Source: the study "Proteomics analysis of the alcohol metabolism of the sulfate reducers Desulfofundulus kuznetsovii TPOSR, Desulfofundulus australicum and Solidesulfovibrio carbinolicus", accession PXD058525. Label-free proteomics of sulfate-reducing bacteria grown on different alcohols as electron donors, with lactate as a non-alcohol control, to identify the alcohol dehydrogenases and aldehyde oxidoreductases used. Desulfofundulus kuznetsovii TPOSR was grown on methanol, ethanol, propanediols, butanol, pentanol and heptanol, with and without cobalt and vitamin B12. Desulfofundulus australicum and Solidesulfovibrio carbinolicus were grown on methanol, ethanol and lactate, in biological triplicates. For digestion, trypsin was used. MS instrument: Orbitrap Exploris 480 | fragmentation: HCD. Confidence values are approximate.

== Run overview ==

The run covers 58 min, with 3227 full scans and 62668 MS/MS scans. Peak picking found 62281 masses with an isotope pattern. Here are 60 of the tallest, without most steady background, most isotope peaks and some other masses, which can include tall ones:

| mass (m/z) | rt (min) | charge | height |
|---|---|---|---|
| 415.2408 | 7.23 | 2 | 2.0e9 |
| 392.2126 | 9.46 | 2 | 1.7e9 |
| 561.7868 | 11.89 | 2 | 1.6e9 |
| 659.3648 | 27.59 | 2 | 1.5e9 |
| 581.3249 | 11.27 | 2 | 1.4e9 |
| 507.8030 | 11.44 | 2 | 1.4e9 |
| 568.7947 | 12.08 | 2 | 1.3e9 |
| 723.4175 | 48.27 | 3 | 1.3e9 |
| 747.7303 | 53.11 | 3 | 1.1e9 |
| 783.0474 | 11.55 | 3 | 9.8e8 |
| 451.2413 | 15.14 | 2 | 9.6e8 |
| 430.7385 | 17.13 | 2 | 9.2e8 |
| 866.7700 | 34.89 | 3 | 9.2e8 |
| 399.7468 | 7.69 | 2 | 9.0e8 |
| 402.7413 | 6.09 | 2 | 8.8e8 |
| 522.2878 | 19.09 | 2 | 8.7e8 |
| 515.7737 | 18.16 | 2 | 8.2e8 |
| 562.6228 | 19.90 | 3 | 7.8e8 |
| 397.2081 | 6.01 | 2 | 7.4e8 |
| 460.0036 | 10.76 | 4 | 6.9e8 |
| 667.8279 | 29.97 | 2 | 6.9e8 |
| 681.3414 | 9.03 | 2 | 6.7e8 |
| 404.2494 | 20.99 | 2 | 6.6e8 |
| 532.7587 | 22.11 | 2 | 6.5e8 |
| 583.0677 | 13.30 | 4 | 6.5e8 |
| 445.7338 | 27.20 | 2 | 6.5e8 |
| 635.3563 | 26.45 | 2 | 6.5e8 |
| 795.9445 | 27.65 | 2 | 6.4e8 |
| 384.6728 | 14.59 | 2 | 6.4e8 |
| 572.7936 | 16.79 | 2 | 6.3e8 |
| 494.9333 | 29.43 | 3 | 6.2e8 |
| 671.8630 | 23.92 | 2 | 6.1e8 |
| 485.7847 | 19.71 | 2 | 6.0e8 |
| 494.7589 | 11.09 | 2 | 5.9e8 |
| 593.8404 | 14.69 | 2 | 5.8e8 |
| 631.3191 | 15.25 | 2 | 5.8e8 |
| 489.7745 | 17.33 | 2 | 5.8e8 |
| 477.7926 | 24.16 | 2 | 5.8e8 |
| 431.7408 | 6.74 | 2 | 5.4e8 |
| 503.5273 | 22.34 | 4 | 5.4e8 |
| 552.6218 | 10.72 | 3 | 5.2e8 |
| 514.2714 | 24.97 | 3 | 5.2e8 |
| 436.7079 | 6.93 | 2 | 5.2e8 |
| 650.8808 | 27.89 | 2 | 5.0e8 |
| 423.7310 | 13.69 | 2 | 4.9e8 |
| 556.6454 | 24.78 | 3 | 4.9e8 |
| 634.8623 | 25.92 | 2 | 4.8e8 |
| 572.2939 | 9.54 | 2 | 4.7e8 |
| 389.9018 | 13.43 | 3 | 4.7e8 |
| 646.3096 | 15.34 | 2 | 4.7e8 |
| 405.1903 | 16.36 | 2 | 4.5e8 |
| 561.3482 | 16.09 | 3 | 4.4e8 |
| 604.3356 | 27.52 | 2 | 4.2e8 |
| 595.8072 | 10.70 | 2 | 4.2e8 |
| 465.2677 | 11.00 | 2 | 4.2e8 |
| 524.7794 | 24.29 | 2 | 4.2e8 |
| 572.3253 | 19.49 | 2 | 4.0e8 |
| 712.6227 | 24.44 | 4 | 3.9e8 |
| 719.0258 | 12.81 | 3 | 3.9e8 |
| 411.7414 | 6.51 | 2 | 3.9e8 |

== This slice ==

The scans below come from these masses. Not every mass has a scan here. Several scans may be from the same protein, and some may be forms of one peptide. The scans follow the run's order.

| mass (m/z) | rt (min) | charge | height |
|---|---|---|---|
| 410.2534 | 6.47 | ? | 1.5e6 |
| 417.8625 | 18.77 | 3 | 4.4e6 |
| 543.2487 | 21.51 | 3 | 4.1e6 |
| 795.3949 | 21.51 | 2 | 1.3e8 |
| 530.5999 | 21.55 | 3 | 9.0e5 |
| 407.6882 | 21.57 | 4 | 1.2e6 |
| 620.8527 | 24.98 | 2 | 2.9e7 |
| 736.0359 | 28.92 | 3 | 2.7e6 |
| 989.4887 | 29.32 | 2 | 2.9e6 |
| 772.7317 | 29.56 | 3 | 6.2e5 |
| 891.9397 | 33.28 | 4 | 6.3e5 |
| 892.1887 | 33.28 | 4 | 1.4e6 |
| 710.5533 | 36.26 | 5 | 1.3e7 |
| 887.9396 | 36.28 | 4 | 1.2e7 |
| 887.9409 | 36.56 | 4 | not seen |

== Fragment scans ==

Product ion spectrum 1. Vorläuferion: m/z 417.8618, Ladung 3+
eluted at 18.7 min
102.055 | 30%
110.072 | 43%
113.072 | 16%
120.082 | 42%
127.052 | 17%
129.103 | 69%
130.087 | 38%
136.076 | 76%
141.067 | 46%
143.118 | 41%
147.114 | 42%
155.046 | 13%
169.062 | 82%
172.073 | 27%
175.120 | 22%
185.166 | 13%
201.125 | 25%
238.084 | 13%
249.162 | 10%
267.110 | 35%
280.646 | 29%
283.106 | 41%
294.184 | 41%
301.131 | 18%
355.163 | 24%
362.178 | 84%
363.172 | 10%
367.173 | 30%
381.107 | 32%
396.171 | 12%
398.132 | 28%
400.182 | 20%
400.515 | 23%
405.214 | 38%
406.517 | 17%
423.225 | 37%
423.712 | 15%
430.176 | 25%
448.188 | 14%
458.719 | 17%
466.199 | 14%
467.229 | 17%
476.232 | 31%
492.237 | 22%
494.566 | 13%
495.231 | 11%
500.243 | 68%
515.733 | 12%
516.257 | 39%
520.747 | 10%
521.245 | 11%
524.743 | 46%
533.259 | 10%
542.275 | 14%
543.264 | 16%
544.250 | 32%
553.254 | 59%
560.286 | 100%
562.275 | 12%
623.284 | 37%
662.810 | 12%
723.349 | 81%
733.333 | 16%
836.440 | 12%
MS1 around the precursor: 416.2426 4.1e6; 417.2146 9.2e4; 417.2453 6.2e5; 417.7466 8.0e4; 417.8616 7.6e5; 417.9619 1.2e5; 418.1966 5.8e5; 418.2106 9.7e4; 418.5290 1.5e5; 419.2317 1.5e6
Annotated peaks: 147.114: y1 | 294.184: y2 | 423.225: y3 | 560.286: y4 | 280.646: y4²⁺ | 723.349: y5 | 362.178: y5²⁺ | 836.440: y6 | 476.232: y7²⁺ | 533.259: y8²⁺ | 129.103: y1-H2O | 130.087: y1-NH3 | 405.214: y3-H2O | 542.275: y4-H2O | 543.264: y4-NH3 | 467.229: y7-H2O²⁺ | 524.743: y8-NH3²⁺ | 553.254: y9-NH3²⁺ | 169.062: b2-H2O | 283.106: b3-H2O | 398.132: b4-H2O | 102.055: a1 | 172.073: int. GN | 267.110: int. HE | 301.131: int. YH | 400.182: int. GNDL | 430.176: int. YHE | 110.072: imm. H | 120.082: imm. F | 136.076: imm. Y
Candidate: EGNDLYHEFK
Probability correct: 0.99
Also possible: none close
Protein: ATP synthase subunit beta (atpD, A0A4P6I4U9, Solidesulfovibrio carbinolicus)

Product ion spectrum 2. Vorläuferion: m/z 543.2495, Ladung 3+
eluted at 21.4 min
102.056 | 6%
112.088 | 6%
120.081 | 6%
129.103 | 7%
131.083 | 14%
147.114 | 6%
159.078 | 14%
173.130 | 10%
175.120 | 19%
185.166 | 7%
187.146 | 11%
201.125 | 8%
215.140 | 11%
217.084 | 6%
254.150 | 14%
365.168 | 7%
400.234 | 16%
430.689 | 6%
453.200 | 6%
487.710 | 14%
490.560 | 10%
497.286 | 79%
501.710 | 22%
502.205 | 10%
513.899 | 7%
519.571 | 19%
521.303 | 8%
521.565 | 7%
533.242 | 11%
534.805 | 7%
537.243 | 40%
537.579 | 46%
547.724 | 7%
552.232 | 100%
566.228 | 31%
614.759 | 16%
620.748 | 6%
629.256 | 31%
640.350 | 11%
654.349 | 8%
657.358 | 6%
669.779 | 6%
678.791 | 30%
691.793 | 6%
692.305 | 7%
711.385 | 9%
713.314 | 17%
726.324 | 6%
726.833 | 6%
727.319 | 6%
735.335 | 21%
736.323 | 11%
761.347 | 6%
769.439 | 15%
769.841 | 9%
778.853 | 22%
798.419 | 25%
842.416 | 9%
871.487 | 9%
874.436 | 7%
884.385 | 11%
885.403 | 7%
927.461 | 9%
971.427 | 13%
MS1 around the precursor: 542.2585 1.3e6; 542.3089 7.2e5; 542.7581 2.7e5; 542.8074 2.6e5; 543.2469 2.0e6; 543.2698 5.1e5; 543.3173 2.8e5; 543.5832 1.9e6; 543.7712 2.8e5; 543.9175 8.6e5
Annotated peaks: 175.120: y1 | 400.234: y4 | 497.286: y5 | 547.724: y10²⁺ | 629.256: y11²⁺ | 678.791: y12²⁺ | 735.335: y13²⁺ | 490.560: y13³⁺ | 778.853: y14²⁺ | 519.571: y14³⁺ | 159.078: b2 | 620.748: y11-NH3²⁺ | 726.324: y13-H2O²⁺ | 769.841: y14-H2O²⁺ | 254.150: b3-H2O | 131.083: a2 | 537.243: parent-H2O³⁺ | 537.579: parent-NH3³⁺ | 173.130: int. SL-CO | 201.125: int. SL | 112.088: imm. R-NH3
Candidate: ASLVYGQMNEPPGAR plus a calcium ion in place of two protons (+37.947 Da), site not determined
Probability correct: 0.90
Also possible: none close
Protein: ATP synthase subunit beta (atpD, A0A4P6I4U9, Solidesulfovibrio carbinolicus)

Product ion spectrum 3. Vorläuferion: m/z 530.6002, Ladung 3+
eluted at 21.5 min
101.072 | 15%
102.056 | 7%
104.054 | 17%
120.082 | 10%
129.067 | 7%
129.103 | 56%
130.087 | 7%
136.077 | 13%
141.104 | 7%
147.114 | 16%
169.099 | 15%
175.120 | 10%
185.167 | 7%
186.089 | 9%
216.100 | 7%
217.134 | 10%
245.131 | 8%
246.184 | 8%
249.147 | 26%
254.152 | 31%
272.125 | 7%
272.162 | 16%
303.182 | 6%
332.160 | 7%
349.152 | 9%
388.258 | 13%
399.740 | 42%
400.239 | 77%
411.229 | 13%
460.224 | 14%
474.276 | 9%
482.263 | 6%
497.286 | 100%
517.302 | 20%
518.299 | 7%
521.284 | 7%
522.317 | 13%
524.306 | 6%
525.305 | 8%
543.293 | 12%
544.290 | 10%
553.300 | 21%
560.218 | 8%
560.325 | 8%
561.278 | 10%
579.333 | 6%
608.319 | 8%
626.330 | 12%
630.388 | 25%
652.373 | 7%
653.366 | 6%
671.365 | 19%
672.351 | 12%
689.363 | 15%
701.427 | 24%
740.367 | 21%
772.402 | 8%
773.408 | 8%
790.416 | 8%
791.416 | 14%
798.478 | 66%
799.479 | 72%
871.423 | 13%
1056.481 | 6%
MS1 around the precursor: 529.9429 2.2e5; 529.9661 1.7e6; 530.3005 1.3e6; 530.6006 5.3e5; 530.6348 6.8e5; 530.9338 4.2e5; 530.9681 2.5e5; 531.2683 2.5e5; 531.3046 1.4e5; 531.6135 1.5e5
Compared with scan 2, the neutral mass is about 37.95 Da lighter. Shared peaks include scan 2's y1, y4 and y5.
Annotated peaks: 175.120: y1 | 303.182: y3 | 400.239: y4 | 497.286: y5 | 249.147: y5²⁺ | 626.330: y6 | 740.367: y7 | 871.423: y8 | 1056.481: y10 | 272.162: b3 | 608.319: y6-H2O | 254.152: b3-H2O | 349.152: int. YGQ | 101.072: imm. Q | 102.056: imm. E | 104.054: imm. M | 136.077: imm. Y
Candidate: ASLVYGQMNEPPGAR
Probability correct: 0.99
Also possible: none close
Protein: ATP synthase subunit beta (atpD, A0A4P6I4U9, Solidesulfovibrio carbinolicus)
Likely interfering peptide: KTPFSQTPAIEAAVK/3 at m/z 529.97, with 147.114: y1 | 246.184: y2 | 388.258: y4 | 474.276: b4 | 517.302: y5 | 630.388: y6 | 689.363: b6 | 701.427: y7 | 790.416: b7 | 798.478: y8

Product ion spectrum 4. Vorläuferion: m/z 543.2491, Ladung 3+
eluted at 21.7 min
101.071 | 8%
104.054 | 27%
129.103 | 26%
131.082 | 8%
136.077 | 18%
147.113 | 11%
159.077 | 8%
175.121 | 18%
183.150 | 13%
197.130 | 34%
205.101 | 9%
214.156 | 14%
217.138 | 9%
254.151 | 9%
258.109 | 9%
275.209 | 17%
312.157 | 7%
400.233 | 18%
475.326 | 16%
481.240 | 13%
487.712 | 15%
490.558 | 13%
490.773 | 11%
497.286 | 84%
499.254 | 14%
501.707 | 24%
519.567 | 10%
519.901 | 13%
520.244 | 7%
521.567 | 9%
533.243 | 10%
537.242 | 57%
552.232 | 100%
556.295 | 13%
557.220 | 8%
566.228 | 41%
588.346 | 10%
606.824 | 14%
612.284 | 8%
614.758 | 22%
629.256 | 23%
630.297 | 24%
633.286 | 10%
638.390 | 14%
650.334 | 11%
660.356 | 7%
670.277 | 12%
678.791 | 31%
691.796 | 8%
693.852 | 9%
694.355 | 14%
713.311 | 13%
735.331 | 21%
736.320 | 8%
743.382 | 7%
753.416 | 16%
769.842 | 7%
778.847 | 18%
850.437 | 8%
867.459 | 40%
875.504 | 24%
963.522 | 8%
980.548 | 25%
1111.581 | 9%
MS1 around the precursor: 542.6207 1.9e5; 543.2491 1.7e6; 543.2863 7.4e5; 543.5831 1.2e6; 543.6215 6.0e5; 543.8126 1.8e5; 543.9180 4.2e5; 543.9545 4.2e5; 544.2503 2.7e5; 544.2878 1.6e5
Same precursor as scan 2 and at about the same time. The peaks in common include scan 2's y4, y5, y11²⁺, y12²⁺, y13²⁺, y13³⁺, y14²⁺ and y14³⁺.
Annotated peaks: 175.121: y1 | 400.233: y4 | 497.286: y5 | 629.256: y11²⁺ | 678.791: y12²⁺ | 735.331: y13²⁺ | 490.558: y13³⁺ | 778.847: y14²⁺ | 519.567: y14³⁺ | 159.077: b2 | 670.277: y12-NH3²⁺ | 769.842: y14-H2O²⁺ | 254.151: b3-H2O | 131.082: a2 | 537.242: parent-H2O³⁺ | 101.071: imm. Q | 104.054: imm. M | 136.077: imm. Y | 519.901: y14³⁺ M+1
Candidate: ASLVYGQMNEPPGAR and a calcium ion in place of two protons (+37.947 Da), position not fixed by the fragments
Probability correct: 0.90
Also possible: none close
Protein: ATP synthase subunit beta (atpD, A0A4P6I4U9, Solidesulfovibrio carbinolicus)

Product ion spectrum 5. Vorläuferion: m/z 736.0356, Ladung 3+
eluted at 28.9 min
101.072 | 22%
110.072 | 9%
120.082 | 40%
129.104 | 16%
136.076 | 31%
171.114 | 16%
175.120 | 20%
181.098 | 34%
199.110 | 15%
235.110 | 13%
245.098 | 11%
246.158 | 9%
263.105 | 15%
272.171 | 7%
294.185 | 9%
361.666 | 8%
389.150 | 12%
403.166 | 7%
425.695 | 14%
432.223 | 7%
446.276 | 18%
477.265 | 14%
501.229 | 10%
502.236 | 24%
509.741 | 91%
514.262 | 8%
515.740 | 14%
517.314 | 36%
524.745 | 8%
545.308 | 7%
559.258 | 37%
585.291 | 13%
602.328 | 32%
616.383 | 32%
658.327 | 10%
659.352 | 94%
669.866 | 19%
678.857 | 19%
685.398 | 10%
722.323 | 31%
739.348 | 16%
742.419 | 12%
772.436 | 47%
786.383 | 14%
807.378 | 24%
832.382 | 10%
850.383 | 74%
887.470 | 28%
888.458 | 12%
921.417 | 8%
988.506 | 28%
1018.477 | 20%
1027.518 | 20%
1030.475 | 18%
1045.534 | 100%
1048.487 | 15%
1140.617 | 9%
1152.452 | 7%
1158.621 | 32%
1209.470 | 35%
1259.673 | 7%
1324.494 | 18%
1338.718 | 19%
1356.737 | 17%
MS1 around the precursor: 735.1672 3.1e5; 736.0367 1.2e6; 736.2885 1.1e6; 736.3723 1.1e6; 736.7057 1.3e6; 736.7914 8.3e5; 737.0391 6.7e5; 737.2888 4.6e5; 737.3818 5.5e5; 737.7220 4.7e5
Annotated peaks: 175.120: y1 | 432.223: y3 | 545.308: y4 | 602.328: y5 | 659.352: y6 | 772.436: y7 | 887.470: y8 | 988.506: y9 | 1045.534: y10 | 1158.621: y11 | 1259.673: y12 | 678.857: y13²⁺ | 245.098: b2 | 403.166: b4 | 502.236: b5 | 559.258: b6 | 722.323: b7 | 850.383: b8 | 1048.487: b10 | 1027.518: y10-H2O | 514.262: y10-H2O²⁺ | 1140.617: y11-H2O | 1338.718: y13-H2O | 181.098: b2-CH4SO | 658.327: b7-CH4SO | 786.383: b8-CH4SO | 1030.475: b10-H2O | 171.114: int. AV | 199.110: int. PT | 585.291: int. PTLGTD | 101.072: imm. Q | 136.076: imm. Y
Candidate: M(+15.99)PSAVGYQPTLGTDLGGLQER
Probability correct: 0.95
Also possible: none close
Protein: ATP synthase subunit beta (atpD, A0A4P6I4U9, Solidesulfovibrio carbinolicus)

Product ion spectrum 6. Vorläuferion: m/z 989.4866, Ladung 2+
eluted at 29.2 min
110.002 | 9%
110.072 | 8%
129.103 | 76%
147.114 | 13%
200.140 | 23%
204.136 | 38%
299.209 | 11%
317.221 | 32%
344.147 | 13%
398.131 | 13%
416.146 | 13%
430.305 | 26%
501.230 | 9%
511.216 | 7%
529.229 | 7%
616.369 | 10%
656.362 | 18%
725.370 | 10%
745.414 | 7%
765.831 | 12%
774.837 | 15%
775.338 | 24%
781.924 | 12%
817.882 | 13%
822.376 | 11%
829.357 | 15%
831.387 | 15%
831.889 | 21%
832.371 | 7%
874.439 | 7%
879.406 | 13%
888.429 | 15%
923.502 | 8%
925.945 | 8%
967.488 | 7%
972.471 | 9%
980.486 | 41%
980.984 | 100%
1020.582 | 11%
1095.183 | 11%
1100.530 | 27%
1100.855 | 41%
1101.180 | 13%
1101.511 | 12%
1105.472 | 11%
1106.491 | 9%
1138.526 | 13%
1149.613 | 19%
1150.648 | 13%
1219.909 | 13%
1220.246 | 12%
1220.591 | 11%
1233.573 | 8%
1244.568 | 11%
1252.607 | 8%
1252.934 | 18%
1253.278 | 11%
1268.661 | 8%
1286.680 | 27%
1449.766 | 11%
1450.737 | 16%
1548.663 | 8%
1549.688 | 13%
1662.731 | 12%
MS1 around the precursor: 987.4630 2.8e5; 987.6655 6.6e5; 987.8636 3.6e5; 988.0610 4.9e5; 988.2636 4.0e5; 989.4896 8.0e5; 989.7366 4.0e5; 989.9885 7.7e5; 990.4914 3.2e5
Relative to scan 1, this peptide measures about 726.40 Da heavier. The peaks in common include scan 1's y1. Moved by the same mass, divided by the ion's charge: scan 1's y2 to 1020.582 (y9 here), y3 to 1149.613 (y10 here), y4 to 1286.680 (y11 here), y5 to 1449.766 (y12 here), y5²⁺ to 725.370 (y12²⁺ here).
Annotated peaks: 147.114: y1 | 204.136: y2 | 317.221: y3 | 430.305: y4 | 616.369: y6 | 745.414: y7 | 1020.582: y9 | 1149.613: y10 | 1286.680: y11 | 1449.766: y12 | 725.370: y12²⁺ | 781.924: y13²⁺ | 416.146: b4 | 529.229: b5 | 829.357: b7 | 1105.472: b9 | 1233.573: b10 | 1548.663: b13 | 774.837: b13²⁺ | 831.387: b14²⁺ | 129.103: y1-H2O | 299.209: y3-H2O | 1268.661: y11-H2O | 398.131: b4-H2O | 511.216: b5-H2O | 765.831: b13-H2O²⁺ | 822.376: b14-H2O²⁺ | 879.406: b15-NH3²⁺ | 980.486: parent-H2O²⁺ | 980.984: parent-NH3²⁺ | 110.072: imm. H | 775.338: b13²⁺ M+1 | 831.889: b14²⁺ M+1
Candidate: EGNDLYHEFKEADILGK
Probability correct: 0.99
Also possible: none close
Protein: ATP synthase subunit beta (atpD, A0A4P6I4U9, Solidesulfovibrio carbinolicus)

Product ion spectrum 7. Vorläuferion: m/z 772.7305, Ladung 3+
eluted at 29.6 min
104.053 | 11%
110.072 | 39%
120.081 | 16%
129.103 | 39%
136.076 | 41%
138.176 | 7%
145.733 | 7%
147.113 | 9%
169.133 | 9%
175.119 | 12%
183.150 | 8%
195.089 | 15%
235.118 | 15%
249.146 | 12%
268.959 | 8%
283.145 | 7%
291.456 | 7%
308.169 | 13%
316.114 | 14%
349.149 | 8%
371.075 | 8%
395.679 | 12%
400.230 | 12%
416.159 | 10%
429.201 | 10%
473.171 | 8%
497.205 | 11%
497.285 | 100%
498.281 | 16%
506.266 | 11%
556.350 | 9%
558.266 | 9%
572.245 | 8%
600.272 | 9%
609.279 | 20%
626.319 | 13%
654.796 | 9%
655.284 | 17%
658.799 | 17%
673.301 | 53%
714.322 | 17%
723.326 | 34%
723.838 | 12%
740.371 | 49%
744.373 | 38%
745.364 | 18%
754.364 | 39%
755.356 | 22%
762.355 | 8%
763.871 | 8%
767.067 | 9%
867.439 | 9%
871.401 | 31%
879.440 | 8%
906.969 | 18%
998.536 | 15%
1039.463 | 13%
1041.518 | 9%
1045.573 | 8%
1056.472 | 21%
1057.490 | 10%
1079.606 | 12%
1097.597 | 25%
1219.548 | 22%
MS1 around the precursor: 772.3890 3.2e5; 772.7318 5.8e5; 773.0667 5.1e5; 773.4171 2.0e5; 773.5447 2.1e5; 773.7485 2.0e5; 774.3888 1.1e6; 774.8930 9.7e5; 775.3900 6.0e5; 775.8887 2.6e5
Relative to scan 3, this peptide measures about 726.39 Da heavier. The peaks in common include that scan's y1, y4, y5, y5²⁺, y6, y7 and y10. Moved by the same mass: that scan's b3 to 998.536 (b10 here).
Annotated peaks: 175.119: y1 | 400.230: y4 | 497.285: y5 | 249.146: y5²⁺ | 626.319: y6 | 740.371: y7 | 871.401: y8 | 1056.472: y10 | 1219.548: y11 | 316.114: b3 | 429.201: b4 | 998.536: b10 | 1039.463: y10-NH3 | 879.440: y17-NH3²⁺ | 1079.606: b11-H2O | 349.149: int. YGQ | 104.053: imm. M | 136.076: imm. Y
Candidate: EADILGKASLVYGQMNEPPGAR
Probability correct: 0.99
Also possible: none close
Protein: ATP synthase subunit beta (atpD, A0A4P6I4U9, Solidesulfovibrio carbinolicus)

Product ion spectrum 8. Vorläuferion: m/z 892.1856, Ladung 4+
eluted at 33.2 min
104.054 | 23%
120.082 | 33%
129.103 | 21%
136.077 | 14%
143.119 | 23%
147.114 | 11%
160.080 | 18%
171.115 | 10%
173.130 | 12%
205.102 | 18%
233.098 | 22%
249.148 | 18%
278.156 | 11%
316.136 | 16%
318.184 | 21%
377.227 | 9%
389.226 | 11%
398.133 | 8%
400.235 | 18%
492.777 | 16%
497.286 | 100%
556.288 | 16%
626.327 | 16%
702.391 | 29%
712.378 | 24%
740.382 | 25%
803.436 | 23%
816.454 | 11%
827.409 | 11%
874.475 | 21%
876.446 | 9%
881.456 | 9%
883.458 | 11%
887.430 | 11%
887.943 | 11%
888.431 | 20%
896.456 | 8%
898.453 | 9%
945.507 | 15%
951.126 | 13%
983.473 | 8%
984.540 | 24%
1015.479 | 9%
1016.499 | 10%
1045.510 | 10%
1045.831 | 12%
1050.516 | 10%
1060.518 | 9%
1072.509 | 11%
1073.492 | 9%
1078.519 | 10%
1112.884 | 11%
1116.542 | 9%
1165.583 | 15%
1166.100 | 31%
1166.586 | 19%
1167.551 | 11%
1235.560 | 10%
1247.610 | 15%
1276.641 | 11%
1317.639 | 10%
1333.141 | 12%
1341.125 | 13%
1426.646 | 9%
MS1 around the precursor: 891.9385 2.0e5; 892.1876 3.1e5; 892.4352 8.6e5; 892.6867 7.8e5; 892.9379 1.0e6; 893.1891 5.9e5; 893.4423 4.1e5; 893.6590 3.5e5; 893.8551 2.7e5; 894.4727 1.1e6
Annotated peaks: 400.235: y4 | 497.286: y5 | 249.148: y5²⁺ | 626.327: y6 | 740.382: y7 | 1015.479: y9 | 1072.509: y10 | 1235.560: y11 | 1166.586: y22²⁺ | 1050.516: y28³⁺ | 888.431: b15²⁺ | 1016.499: b18²⁺ | 1116.542: b20²⁺ | 1166.100: b21²⁺ | 1247.610: b22²⁺ | 887.430: y17-NH3²⁺ | 887.943: parent-NH3⁴⁺ | 104.054: imm. M | 120.082: imm. F | 136.077: imm. Y
Candidate: EGN(+0.98)DLYHEFKEADILGKASLVYGQM(+15.99)NEPPGAR
Probability correct: 0.20
Also possible: EGNDLYHEFKEADILGKASLVYGQM(+15.99)NEPPGAR via the M+1 peak - 0.05
Deamidation and a 13C precursor both add about 1 Da.
Protein: ATP synthase subunit beta (atpD, A0A4P6I4U9, Solidesulfovibrio carbinolicus), if the peptide is right

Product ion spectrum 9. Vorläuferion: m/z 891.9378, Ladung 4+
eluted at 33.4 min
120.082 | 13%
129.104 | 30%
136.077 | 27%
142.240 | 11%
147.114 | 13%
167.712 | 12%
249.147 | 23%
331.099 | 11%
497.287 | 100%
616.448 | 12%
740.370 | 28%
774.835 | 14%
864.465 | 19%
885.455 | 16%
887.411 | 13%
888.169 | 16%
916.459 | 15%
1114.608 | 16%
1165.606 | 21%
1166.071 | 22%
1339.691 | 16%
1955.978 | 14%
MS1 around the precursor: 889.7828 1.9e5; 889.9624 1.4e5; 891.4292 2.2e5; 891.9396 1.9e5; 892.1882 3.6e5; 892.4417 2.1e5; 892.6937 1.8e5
Against scan 7, this peptide measures about 1248.55 Da heavier. The peaks in common include that scan's y5, y5²⁺ and y7.
Annotated peaks: 497.287: y5 | 249.147: y5²⁺ | 740.370: y7 | 887.411: y8 | 774.835: b13²⁺ | 1165.606: b21²⁺ | 1339.691: b24²⁺ | 120.082: imm. F | 136.077: imm. Y
Candidate: EGNDLYHEFKEADILGKASLVYGQM(+15.99)NEPPGAR
Probability correct: 0.60
Also possible: none close
Protein: ATP synthase subunit beta (atpD, A0A4P6I4U9, Solidesulfovibrio carbinolicus), if the peptide is right

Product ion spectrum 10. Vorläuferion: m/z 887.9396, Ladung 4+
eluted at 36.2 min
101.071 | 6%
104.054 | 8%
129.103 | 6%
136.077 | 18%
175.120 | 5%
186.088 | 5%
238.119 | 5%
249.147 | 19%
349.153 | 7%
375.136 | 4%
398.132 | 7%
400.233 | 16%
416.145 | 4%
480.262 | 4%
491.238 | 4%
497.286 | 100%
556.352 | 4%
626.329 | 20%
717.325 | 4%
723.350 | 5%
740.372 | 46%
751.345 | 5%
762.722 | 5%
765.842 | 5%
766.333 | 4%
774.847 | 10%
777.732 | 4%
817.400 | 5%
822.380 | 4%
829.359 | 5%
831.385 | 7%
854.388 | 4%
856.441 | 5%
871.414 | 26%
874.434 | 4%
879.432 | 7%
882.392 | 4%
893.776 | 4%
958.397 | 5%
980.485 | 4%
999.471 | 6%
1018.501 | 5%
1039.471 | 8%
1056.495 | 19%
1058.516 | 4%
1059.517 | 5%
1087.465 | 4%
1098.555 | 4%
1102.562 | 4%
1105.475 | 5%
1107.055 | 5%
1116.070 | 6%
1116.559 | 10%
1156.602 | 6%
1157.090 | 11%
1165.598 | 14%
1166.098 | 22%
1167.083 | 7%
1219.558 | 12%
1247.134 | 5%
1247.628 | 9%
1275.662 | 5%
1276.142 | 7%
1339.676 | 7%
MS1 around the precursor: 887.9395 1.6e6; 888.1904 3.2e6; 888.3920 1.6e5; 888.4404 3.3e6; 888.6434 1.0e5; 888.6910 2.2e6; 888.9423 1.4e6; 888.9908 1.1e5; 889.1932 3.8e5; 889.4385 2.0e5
Relative to scan 7, this peptide measures about 1232.56 Da heavier. The peaks in common include scan 7's y4, y5, y5²⁺, y6, y7, y8, y10 and y11.
Annotated peaks: 175.120: y1 | 400.233: y4 | 497.286: y5 | 249.147: y5²⁺ | 626.329: y6 | 740.372: y7 | 871.414: y8 | 999.471: y9 | 1056.495: y10 | 1219.558: y11 | 416.145: b4 | 829.359: b7 | 958.397: b8 | 1105.475: b9 | 717.325: b12²⁺ | 774.847: b13²⁺ | 831.385: b14²⁺ | 980.485: b17²⁺ | 1059.517: b19²⁺ | 1116.070: b20²⁺ | 1165.598: b21²⁺ | 1247.134: b22²⁺ | 1339.676: b24²⁺ | 480.262: y5-NH3 | 723.350: y7-NH3 | 854.388: y8-NH3 | 491.238: y9-H2O²⁺ | 1039.471: y10-NH3 | 879.432: y17-NH3²⁺ | 398.132: b4-H2O | 1087.465: b9-H2O | 765.842: b13-H2O²⁺ | 766.333: b13-NH3²⁺ | 822.380: b14-H2O²⁺ | 1107.055: b20-H2O²⁺ | 1156.602: b21-H2O²⁺ | 1157.090: b21-NH3²⁺ | 186.088: int. GQ | 349.153: int. YGQ | 375.136: int. MNE | 101.071: imm. Q | 104.054: imm. M | 136.077: imm. Y | 1166.098: b21²⁺ M+1 | 1247.628: b22²⁺ M+1
Candidate: EGNDLYHEFKEADILGKASLVYGQMNEPPGAR
Probability correct: 0.99
Also possible: none close
Protein: ATP synthase subunit beta (atpD, A0A4P6I4U9, Solidesulfovibrio carbinolicus)

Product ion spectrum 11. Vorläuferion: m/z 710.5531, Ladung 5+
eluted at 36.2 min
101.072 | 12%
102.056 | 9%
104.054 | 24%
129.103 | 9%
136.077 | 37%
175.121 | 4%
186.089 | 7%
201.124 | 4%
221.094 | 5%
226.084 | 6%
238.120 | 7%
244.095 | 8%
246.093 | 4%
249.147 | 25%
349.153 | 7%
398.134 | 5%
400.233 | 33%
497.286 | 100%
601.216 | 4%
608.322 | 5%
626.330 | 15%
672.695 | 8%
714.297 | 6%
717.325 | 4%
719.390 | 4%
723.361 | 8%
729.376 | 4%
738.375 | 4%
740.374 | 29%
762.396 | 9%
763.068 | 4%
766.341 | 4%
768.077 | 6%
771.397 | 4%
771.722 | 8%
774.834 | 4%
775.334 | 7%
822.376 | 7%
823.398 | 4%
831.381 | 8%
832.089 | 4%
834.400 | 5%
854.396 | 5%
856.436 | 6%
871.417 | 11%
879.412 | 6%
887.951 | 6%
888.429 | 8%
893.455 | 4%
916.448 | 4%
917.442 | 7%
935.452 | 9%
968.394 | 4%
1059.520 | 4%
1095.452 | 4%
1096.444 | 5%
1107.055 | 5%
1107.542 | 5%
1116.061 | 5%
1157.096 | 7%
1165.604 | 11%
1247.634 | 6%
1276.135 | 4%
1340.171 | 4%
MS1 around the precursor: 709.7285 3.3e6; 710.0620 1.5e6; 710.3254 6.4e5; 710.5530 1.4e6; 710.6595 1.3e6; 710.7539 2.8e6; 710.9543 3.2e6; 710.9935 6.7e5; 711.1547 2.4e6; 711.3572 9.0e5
Same neutral mass as scan 10, at another charge and at about the same time. Shared peaks include that scan's b21²⁺, y1, y4, y5, y5²⁺, y6, y7 and y8.
Annotated peaks: 175.121: y1 | 400.233: y4 | 497.286: y5 | 249.147: y5²⁺ | 626.330: y6 | 740.374: y7 | 871.417: y8 | 887.951: y17²⁺ | 717.325: b12²⁺ | 774.834: b13²⁺ | 831.381: b14²⁺ | 1059.520: b19²⁺ | 1116.061: b20²⁺ | 1165.604: b21²⁺ | 893.455: b24³⁺ | 608.322: y6-H2O | 854.396: y8-NH3 | 398.134: b4-H2O | 822.376: b14-H2O²⁺ | 879.412: b15-NH3²⁺ | 1107.055: b20-H2O²⁺ | 1107.542: b20-NH3²⁺ | 102.056: a1 | 186.089: int. GQ | 201.124: int. SL | 221.094: int. YG | 226.084: int. NE-H2O | 244.095: int. NE | 246.093: int. MN | 349.153: int. YGQ | 101.072: imm. Q | 104.054: imm. M | 136.077: imm. Y | 775.334: b13²⁺ M+1
Candidate: EGNDLYHEFKEADILGKASLVYGQMNEPPGAR
Probability correct: 0.90
Also possible: none close
Protein: ATP synthase subunit beta (atpD, A0A4P6I4U9, Solidesulfovibrio carbinolicus)

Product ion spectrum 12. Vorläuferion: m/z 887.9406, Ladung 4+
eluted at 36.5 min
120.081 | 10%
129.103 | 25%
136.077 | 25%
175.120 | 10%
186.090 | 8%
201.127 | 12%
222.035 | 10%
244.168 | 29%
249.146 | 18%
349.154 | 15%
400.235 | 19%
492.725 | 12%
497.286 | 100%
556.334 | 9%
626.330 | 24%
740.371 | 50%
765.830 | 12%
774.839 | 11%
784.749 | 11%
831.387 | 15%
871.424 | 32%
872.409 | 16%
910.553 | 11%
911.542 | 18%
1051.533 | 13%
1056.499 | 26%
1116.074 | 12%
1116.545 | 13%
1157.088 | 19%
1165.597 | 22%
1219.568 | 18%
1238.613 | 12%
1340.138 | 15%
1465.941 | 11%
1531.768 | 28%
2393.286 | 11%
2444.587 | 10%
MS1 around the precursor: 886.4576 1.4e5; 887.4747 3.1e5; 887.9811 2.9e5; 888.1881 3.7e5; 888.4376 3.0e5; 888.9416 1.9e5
The same precursor as scan 10 and at about the same time. Shared peaks include that scan's y4, y5, y5²⁺, y6, y7, y8, y10 and y11.
Annotated peaks: 175.120: y1 | 400.235: y4 | 497.286: y5 | 249.146: y5²⁺ | 626.330: y6 | 740.371: y7 | 871.424: y8 | 1056.499: y10 | 1219.568: y11 | 774.839: b13²⁺ | 831.387: b14²⁺ | 1116.074: b20²⁺ | 1165.597: b21²⁺ | 765.830: b13-H2O²⁺ | 1157.088: b21-NH3²⁺ | 1238.613: b22-NH3²⁺ | 186.090: int. GQ | 201.127: int. SL | 349.154: int. YGQ | 120.081: imm. F | 136.077: imm. Y
Candidate: EGNDLYHEFKEADILGKASLVYGQMNEPPGAR
Probability correct: 0.90
Also possible: none close
Protein: ATP synthase subunit beta (atpD, A0A4P6I4U9, Solidesulfovibrio carbinolicus)

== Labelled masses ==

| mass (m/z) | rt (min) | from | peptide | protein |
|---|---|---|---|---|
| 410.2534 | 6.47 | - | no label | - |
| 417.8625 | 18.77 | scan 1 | EGNDLYHEFK | atpD |
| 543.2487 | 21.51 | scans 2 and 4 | ASLVYGQMNEPPGAR + a calcium ion in place of two protons (+37.947 Da) (site open) | atpD |
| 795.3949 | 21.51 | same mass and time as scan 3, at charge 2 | ASLVYGQMNEPPGAR | atpD |
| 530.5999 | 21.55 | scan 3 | ASLVYGQMNEPPGAR | atpD |
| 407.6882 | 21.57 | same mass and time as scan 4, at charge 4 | ASLVYGQMNEPPGAR with a calcium ion in place of two protons (+37.947 Da) (unlocalised) | atpD |
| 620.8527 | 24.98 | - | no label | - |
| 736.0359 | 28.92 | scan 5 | M(+15.99)PSAVGYQPTLGTDLGGLQER | atpD |
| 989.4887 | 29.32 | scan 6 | EGNDLYHEFKEADILGK | atpD |
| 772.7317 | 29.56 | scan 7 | EADILGKASLVYGQMNEPPGAR | atpD |
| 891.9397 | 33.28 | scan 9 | EGNDLYHEFKEADILGKASLVYGQM(+15.99)NEPPGAR (uncertain) | atpD, if the peptide is right |
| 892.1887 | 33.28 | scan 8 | EGN(+0.98)DLYHEFKEADILGKASLVYGQM(+15.99)NEPPGAR (only a guess) | atpD, if the peptide is right |
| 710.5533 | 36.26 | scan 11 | EGNDLYHEFKEADILGKASLVYGQMNEPPGAR | atpD |
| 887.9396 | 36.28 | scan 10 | EGNDLYHEFKEADILGKASLVYGQMNEPPGAR | atpD |
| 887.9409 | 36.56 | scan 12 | EGNDLYHEFKEADILGKASLVYGQMNEPPGAR | atpD |

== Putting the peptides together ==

- Scans 1, 2, 3, 4, 5, 6, 7, 10, 11 and 12: 6 peptides of ATP synthase subunit beta (atpD, A0A4P6I4U9, Solidesulfovibrio carbinolicus). These scans cover residues 195-226 and 272-292 of its 470 residues. Scans 8 and 9 may belong here too.